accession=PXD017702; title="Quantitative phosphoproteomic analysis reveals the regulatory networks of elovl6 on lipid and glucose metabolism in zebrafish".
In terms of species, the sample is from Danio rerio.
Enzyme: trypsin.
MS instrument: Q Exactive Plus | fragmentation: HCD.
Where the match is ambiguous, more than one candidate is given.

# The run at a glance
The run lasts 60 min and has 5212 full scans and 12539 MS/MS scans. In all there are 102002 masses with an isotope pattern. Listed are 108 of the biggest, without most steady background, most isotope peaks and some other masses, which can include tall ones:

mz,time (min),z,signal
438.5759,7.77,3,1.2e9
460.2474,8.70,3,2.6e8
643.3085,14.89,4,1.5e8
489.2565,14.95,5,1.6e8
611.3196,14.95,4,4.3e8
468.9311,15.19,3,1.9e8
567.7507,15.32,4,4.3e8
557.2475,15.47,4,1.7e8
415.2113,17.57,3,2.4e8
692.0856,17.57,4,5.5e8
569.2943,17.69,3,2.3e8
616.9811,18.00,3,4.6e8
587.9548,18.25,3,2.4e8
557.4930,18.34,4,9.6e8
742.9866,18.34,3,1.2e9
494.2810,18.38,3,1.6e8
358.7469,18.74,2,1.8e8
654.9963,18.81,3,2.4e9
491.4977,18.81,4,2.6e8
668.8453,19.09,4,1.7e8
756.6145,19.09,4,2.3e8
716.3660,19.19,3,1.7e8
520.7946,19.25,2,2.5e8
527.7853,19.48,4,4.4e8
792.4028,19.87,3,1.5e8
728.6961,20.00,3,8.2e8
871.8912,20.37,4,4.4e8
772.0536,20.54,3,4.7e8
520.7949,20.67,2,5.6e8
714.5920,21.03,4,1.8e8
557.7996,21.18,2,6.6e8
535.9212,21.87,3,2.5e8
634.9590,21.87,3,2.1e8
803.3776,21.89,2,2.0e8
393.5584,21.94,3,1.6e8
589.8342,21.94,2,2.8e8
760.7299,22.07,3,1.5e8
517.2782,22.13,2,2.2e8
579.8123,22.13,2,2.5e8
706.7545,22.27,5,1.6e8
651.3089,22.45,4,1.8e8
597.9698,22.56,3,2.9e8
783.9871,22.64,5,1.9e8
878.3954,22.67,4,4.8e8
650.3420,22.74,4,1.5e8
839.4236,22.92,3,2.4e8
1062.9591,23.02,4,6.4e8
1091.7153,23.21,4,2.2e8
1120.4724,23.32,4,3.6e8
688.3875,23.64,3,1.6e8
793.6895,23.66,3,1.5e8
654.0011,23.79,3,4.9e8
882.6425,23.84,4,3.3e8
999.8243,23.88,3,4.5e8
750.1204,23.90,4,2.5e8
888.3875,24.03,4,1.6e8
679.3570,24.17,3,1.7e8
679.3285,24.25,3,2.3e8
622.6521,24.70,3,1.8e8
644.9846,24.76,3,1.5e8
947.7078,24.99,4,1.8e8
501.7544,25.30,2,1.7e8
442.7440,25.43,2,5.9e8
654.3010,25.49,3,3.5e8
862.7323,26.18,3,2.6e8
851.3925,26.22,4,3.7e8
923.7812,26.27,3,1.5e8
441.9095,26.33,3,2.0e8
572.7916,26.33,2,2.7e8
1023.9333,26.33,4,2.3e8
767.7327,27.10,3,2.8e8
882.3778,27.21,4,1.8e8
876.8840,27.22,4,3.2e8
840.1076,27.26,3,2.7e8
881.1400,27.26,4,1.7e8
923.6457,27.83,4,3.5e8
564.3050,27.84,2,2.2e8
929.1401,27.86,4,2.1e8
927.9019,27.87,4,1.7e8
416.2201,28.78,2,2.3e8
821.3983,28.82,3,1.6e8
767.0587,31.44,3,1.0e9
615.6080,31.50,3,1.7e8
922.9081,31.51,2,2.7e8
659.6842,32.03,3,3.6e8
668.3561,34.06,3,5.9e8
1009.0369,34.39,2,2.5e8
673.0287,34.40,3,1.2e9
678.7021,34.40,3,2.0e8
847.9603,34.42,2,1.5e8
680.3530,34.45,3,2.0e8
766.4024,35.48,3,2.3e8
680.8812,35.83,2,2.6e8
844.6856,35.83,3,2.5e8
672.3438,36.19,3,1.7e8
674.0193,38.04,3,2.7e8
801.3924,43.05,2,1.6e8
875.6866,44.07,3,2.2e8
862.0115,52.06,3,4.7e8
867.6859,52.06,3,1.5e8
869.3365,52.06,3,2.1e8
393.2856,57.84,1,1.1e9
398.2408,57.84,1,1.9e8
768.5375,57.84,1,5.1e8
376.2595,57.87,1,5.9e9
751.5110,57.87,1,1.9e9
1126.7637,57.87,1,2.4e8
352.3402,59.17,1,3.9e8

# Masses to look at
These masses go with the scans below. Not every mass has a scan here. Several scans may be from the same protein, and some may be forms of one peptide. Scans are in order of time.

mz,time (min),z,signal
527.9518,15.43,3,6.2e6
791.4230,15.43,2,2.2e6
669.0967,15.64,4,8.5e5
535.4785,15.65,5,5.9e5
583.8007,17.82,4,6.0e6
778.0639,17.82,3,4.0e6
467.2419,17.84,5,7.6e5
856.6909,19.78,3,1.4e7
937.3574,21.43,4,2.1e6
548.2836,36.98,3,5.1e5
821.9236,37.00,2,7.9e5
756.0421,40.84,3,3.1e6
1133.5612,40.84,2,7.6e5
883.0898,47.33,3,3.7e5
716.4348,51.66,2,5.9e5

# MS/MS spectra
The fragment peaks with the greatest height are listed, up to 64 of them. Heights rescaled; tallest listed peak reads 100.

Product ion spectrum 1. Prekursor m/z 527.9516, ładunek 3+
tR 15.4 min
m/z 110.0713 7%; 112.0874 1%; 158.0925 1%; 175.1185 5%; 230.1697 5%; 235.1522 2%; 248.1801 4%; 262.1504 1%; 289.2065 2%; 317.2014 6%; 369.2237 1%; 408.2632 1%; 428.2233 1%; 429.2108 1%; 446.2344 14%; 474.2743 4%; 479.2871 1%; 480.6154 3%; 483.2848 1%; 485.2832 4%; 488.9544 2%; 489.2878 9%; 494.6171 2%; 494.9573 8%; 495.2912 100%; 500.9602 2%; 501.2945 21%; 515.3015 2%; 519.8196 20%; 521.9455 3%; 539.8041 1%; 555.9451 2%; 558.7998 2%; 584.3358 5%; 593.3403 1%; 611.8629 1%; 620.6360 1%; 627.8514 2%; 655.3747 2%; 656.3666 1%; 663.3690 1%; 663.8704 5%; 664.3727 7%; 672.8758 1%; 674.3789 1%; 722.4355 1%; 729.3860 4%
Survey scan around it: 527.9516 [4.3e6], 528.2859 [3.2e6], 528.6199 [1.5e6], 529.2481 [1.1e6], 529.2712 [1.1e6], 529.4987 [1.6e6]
Best candidate: (tmt)-SPTPK(tmt)S(ph)PSSR
Estimated confidence: 0.95
Also possible: none
Source protein: Actopaxin (parvaa, Q6DRM4)
Matched peaks: 175.1185 is y1, 262.1504 is y2, 446.2344 is y4, 317.2014 is b1, 515.3015 is b3, 158.0925 is y1-NH3, 428.2233 is y4-H2O, 429.2108 is y4-NH3, 485.2832 is y7-H3PO4++, 584.3358 is y9-H3PO4++, 519.8196 is b6-H3PO4++, 611.8629 is b8-H3PO4++, 655.3747 is b9-H3PO4++, 289.2065 is a1, 495.2912 is precursor-H3PO4+++, 521.9455 is precursor-H2O+++, 112.0874 is immonium R-NH3, 230.1697 is whole tag

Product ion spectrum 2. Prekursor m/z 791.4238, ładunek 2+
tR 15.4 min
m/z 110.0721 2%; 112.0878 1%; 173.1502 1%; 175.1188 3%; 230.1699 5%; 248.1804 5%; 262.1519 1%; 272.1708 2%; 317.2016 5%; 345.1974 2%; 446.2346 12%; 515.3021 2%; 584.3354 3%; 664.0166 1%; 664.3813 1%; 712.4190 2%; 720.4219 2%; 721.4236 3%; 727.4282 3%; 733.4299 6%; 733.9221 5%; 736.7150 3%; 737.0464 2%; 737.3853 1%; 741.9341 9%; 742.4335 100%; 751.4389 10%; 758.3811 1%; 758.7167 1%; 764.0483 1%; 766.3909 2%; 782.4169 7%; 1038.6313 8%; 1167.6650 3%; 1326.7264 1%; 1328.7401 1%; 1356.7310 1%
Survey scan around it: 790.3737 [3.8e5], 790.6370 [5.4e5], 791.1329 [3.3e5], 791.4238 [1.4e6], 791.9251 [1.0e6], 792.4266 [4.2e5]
The same neutral mass as scan 1, in a different charge state and at about the same time. The peaks in common include that scan's b1, b3, y1, y2 and y4.
Best candidate: (tmt)-SPTPK(tmt)S(ph)PSSR
Estimated confidence: 0.98
Also possible: none
Source protein: Actopaxin (parvaa, Q6DRM4)
Matched peaks: 175.1188 is y1, 262.1519 is y2, 446.2346 is y4, 317.2016 is b1, 515.3021 is b3, 1167.6650 is y9-H3PO4, 584.3354 is y9-H3PO4++, 1038.6313 is b6-H3PO4, 742.4335 is precursor-H3PO4++, 782.4169 is precursor-H2O++, 112.0878 is immonium R-NH3, 230.1699 is whole tag

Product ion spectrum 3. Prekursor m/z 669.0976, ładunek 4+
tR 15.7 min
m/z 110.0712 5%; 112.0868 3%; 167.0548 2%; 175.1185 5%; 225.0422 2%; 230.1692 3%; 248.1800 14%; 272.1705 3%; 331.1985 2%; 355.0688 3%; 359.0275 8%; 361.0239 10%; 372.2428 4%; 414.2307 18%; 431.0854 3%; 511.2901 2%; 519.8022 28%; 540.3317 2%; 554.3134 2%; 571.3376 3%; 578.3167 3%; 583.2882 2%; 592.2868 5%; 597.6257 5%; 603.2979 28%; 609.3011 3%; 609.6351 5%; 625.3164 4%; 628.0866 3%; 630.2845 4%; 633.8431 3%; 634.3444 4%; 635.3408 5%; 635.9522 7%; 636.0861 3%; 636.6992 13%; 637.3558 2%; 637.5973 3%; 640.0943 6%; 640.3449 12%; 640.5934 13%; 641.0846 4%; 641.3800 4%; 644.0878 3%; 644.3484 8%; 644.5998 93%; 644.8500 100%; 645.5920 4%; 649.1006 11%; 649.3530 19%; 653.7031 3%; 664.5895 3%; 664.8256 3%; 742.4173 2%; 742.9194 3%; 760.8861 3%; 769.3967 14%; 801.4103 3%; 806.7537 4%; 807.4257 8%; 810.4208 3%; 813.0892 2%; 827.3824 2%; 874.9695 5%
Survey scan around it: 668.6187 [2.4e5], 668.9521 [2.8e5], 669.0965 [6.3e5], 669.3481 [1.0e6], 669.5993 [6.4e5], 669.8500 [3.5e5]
Best candidate: (tmt)-ARPGTDITNNAQS(ph)PSHK(tmt)GQR
Estimated confidence: 0.90
Also possible: none
Source protein: MAP/microtubule affinity-regulating kinase 3 (mark2a, A0A8M3B4V1)
Matched peaks: 175.1185 is y1, 519.8022 is y7++, 603.2979 is y8++, 414.2307 is b6++, 578.3167 is b9++, 635.3408 is b10++, 511.2901 is y7-NH3++, 554.3134 is y8-H3PO4++, 874.9695 is y14-H3PO4++, 810.4208 is b6-NH3, 769.3967 is b13-H3PO4++, 644.5998 is precursor-H3PO4++++, 664.5895 is precursor-H2O++++, 110.0712 is immonium H, 112.0868 is immonium R-NH3, 230.1692 is whole tag, 644.8500 is precursor-H3PO4++++ M+1

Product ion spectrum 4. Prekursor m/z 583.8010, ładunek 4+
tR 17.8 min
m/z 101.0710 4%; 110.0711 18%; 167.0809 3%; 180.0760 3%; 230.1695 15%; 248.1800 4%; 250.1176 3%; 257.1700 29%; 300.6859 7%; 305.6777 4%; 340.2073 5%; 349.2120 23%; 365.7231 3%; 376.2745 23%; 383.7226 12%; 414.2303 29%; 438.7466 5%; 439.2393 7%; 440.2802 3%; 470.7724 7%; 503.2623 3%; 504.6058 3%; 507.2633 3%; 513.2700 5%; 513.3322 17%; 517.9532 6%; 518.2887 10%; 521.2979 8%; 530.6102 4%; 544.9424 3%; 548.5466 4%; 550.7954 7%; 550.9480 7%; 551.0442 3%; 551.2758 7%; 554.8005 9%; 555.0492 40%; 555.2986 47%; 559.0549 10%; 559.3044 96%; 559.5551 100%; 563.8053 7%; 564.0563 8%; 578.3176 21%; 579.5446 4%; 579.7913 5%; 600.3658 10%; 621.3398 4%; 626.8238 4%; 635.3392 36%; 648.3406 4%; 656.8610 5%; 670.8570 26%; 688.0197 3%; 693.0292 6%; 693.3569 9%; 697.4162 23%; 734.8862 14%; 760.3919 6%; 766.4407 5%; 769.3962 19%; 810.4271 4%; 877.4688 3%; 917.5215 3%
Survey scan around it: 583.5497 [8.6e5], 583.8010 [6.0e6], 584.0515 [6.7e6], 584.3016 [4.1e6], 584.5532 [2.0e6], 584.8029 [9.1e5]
Compared with scan 3, this peptide measures about 341.19 Da lighter. The peaks in common include scan 3's b6++, b9++ and b10++. Shifted by that mass, divided by the ion's charge: that scan's y7++ to 349.2120 (y4++ here).
Best candidate: (tmt)-ARPGTDITNNAQS(ph)PSHK(tmt)
Estimated confidence: 0.99
Also possible: none
Source protein: MAP/microtubule affinity-regulating kinase 3 (mark2a, A0A8M3B4V1)
Matched peaks: 376.2745 is y1, 513.3322 is y2, 257.1700 is y2++, 600.3658 is y3, 300.6859 is y3++, 697.4162 is y4, 349.2120 is y4++, 414.2303 is b6++, 470.7724 is b7++, 521.2979 is b8++, 578.3176 is b9++, 635.3392 is b10++, 670.8570 is b11++, 734.8862 is b12++, 340.2073 is y4-H2O++, 766.4407 is y5-H3PO4, 383.7226 is y5-H3PO4++, 440.2802 is b2-NH3, 810.4271 is b6-NH3, 626.8238 is b10-NH3++, 769.3962 is b13-H3PO4++, 559.3044 is precursor-H3PO4++++, 579.5446 is precursor-NH3++++, 101.0710 is immonium Q, 110.0711 is immonium H, 230.1695 is whole tag, 559.5551 is precursor-H3PO4++++ M+1, 579.7913 is precursor-NH3++++ M+1

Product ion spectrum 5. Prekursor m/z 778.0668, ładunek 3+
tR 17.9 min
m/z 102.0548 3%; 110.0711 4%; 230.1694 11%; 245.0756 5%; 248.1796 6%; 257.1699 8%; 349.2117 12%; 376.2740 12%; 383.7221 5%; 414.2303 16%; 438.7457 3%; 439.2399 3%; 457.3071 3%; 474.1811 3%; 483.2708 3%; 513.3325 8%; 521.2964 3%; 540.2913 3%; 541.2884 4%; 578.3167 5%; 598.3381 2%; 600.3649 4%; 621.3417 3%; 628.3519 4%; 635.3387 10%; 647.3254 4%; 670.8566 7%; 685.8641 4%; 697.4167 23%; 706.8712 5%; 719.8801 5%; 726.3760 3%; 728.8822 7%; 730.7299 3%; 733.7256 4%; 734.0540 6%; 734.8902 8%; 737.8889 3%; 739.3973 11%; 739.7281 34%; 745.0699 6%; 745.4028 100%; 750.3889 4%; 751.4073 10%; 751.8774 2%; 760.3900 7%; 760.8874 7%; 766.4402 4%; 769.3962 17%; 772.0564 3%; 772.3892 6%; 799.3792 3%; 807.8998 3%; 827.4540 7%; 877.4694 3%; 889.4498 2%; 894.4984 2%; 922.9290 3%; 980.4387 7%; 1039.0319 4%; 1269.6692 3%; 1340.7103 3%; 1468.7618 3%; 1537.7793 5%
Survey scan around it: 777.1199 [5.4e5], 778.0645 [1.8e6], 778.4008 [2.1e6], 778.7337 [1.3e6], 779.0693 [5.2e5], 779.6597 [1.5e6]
Same neutral mass as scan 4, at another charge and at about the same time. Shared peaks include scan 4's b11++, b12++, y1, y2, y2++, y3, y4 and y4++.
Best candidate: (tmt)-ARPGTDITNNAQS(ph)PSHK(tmt)
Estimated confidence: 0.99
Also possible: none
Source protein: MAP/microtubule affinity-regulating kinase 3 (mark2a, A0A8M3B4V1)
Matched peaks: 376.2740 is y1, 513.3325 is y2, 257.1699 is y2++, 600.3649 is y3, 697.4167 is y4, 349.2117 is y4++, 457.3071 is b2, 827.4540 is b6, 414.2303 is b6++, 521.2964 is b8++, 578.3167 is b9++, 1269.6692 is b10, 635.3387 is b10++, 1340.7103 is b11, 670.8566 is b11++, 1468.7618 is b12, 734.8902 is b12++, 766.4402 is y5-H3PO4, 383.7221 is y5-H3PO4++, 894.4984 is y6-H3PO4, 483.2708 is y7-H3PO4++, 540.2913 is y8-H3PO4++, 889.4498 is y15-H3PO4++, 726.3760 is b12-NH3++, 1537.7793 is b13-H3PO4, 769.3962 is b13-H3PO4++, 745.4028 is precursor-H3PO4+++, 772.0564 is precursor-H2O+++, 772.3892 is precursor-NH3+++, 110.0711 is immonium H, 230.1694 is whole tag

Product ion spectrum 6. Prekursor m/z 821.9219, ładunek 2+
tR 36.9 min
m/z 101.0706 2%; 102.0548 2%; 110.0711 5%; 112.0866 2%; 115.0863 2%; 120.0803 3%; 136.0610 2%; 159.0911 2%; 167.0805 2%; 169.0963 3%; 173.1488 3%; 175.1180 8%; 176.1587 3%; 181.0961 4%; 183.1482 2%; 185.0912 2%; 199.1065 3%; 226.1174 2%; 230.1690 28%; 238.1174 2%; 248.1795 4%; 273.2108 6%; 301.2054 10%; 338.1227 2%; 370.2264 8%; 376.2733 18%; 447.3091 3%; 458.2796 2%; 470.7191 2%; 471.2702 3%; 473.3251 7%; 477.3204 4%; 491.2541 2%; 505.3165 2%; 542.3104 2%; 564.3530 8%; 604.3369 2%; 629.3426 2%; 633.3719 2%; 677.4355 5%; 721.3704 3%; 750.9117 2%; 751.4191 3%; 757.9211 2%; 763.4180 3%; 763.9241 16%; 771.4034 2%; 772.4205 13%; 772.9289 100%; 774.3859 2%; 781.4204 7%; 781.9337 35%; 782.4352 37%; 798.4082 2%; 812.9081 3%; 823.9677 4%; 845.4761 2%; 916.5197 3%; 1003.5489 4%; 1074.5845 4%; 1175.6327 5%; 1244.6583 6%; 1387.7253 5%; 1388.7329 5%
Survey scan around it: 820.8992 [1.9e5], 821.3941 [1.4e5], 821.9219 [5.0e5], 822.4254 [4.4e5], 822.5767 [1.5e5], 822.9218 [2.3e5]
Best candidate: (tmt)-AS(ph)TASAAAVLAASSR
Estimated confidence: 0.99
Also possible: none
Source protein: MAP/microtubule affinity-regulating kinase 3 (mark2a, A0A8M3B4V1)
Matched peaks: 175.1180 is y1, 491.2541 is y5, 604.3369 is y6, 845.4761 is y9, 916.5197 is y10, 1003.5489 is y11, 1074.5845 is y12, 1175.6327 is y13, 301.2054 is b1, 1244.6583 is y14-H3PO4, 370.2264 is b2-H3PO4, 471.2702 is b3-H3PO4, 542.3104 is b4-H3PO4, 629.3426 is b5-H3PO4, 273.2108 is a1, 772.9289 is precursor-H3PO4++, 812.9081 is precursor-H2O++, 112.0866 is immonium R-NH3, 230.1690 is whole tag

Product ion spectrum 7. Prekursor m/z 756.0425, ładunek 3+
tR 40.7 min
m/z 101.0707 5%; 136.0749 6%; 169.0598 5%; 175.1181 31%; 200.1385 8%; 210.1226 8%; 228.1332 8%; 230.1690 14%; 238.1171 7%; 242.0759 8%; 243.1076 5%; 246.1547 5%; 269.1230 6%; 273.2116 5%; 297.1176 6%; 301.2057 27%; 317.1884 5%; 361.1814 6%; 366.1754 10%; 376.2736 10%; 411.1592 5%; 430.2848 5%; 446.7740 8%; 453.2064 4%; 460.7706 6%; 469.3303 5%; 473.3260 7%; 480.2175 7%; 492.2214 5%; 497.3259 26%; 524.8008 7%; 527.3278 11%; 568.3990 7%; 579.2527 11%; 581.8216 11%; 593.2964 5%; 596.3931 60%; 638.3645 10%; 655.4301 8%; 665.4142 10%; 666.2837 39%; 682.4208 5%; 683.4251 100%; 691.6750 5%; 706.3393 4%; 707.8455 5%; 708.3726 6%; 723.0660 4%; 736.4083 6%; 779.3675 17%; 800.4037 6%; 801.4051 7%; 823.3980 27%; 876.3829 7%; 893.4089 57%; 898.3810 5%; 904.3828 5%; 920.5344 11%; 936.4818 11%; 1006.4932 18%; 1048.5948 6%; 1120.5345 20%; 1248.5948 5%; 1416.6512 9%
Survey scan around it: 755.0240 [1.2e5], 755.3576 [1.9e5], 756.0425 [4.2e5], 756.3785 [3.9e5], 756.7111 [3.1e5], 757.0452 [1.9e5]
Best candidate: (tmt)-APVVSPS(ph)AQNINISSMADR
Estimated confidence: 0.95
Also possible: none
Source protein: MAP/microtubule affinity-regulating kinase 3 (mark2a, A0A8M3B4V1)
Matched peaks: 175.1181 is y1, 361.1814 is y3, 492.2214 is y4, 579.2527 is y5, 666.2837 is y6, 779.3675 is y7, 893.4089 is y8, 1006.4932 is y9, 1120.5345 is y10, 1248.5948 is y11, 301.2057 is b1, 497.3259 is b3, 596.3931 is b4, 683.4251 is b5, 876.3829 is y8-NH3, 665.4142 is b5-H2O, 920.5344 is b8-H3PO4, 1048.5948 is b9-H3PO4, 273.2116 is a1, 469.3303 is a3, 568.3990 is a4, 655.4301 is a5, 200.1385 is int. NI-CO, 228.1332 is int. NI, 243.1076 is int. QN, 101.0707 is immonium Q, 230.1690 is whole tag

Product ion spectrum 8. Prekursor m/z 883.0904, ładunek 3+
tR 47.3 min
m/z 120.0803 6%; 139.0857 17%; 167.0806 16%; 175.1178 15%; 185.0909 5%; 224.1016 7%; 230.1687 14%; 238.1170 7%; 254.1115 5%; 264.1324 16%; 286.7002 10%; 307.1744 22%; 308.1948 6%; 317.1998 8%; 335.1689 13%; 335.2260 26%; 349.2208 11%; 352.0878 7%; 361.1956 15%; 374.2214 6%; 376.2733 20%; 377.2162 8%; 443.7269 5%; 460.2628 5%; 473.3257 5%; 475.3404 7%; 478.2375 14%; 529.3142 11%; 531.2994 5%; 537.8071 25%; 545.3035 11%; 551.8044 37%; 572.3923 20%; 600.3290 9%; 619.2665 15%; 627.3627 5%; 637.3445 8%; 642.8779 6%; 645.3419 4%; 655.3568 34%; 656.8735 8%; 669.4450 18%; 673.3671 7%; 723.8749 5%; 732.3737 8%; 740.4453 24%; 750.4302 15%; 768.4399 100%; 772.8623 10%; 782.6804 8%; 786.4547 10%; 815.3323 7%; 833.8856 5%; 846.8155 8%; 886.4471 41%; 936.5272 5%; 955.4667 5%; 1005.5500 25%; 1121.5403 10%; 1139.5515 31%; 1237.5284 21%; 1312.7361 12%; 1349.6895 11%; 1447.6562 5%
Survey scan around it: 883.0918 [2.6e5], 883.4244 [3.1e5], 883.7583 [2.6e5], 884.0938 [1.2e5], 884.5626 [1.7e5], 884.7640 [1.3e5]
Best candidate: (tmt)-SGPPSLPAS(ph)PPLPSS(ph)PGSNAVWR
Estimated confidence: 0.98
Also possible: none
Source protein: Zinc finger protein 414 isoform X1 (znf414, A0A8M9QJX4)
Matched peaks: 175.1178 is y1, 361.1956 is y2, 460.2628 is y3, 531.2994 is y4, 645.3419 is y5, 732.3737 is y6, 886.4471 is y8, 443.7269 is y8++, 1237.5284 is y11, 619.2665 is y11++, 1447.6562 is y13, 772.8623 is y14++, 317.1998 is b1, 374.2214 is b2, 655.3568 is b5, 768.4399 is b6, 936.5272 is b8, 955.4667 is y9-H3PO4, 478.2375 is y9-H3PO4++, 1139.5515 is y11-H3PO4, 1349.6895 is y13-H3PO4, 723.8749 is y14-H3PO4++, 637.3445 is b5-H2O, 750.4302 is b6-H2O, 1005.5500 is b9-H3PO4, 1312.7361 is b12-H3PO4, 627.3627 is a5, 740.4453 is a6, 167.0806 is int. PS-H2O, 185.0909 is int. PS, 308.1948 is int. PPL, 352.0878 is int. PSS(ph), 230.1687 is whole tag

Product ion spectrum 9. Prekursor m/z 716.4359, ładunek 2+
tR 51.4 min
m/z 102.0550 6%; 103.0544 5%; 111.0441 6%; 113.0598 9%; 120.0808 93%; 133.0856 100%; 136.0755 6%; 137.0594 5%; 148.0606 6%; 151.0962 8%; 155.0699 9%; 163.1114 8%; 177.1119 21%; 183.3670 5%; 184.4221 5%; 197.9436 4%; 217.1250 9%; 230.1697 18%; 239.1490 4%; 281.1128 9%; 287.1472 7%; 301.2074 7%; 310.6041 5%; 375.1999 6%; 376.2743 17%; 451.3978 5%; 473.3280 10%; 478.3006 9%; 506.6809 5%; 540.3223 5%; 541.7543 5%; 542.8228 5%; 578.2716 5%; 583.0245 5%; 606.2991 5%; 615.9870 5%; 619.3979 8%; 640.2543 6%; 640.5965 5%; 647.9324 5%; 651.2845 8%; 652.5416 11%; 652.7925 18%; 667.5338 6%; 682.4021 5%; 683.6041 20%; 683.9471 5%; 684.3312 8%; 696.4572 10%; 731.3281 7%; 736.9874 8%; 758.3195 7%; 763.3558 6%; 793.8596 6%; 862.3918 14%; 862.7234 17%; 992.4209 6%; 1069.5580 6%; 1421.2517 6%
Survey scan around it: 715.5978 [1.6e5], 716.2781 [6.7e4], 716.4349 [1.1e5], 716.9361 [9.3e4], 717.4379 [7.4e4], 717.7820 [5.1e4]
Best candidate: none found

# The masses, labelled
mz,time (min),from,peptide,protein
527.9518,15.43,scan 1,(tmt)-SPTPK(tmt)S(ph)PSSR,parvaa
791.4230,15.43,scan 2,(tmt)-SPTPK(tmt)S(ph)PSSR,parvaa
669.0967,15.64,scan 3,(tmt)-ARPGTDITNNAQS(ph)PSHK(tmt)GQR,mark2a
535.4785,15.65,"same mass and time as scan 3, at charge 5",(tmt)-ARPGTDITNNAQS(ph)PSHK(tmt)GQR,mark2a
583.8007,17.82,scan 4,(tmt)-ARPGTDITNNAQS(ph)PSHK(tmt),mark2a
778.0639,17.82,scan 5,(tmt)-ARPGTDITNNAQS(ph)PSHK(tmt),mark2a
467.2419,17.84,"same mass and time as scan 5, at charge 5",(tmt)-ARPGTDITNNAQS(ph)PSHK(tmt),mark2a
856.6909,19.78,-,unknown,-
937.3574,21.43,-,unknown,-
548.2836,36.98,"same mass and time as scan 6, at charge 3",(tmt)-AS(ph)TASAAAVLAASSR,mark2a
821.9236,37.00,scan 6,(tmt)-AS(ph)TASAAAVLAASSR,mark2a
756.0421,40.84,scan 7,(tmt)-APVVSPS(ph)AQNINISSMADR,mark2a
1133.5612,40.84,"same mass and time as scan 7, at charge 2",(tmt)-APVVSPS(ph)AQNINISSMADR,mark2a
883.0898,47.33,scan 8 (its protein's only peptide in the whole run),(tmt)-SGPPSLPAS(ph)PPLPSS(ph)PGSNAVWR,znf414 (rests on one peptide)
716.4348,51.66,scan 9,unknown,-

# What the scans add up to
- Scans 3, 4, 5, 6 and 7: 4 peptides of MAP/microtubule affinity-regulating kinase 3 (mark2a, A0A8M3B4V1). These scans cover residues 379-398, 491-505 and 535-553 of its 782 residues.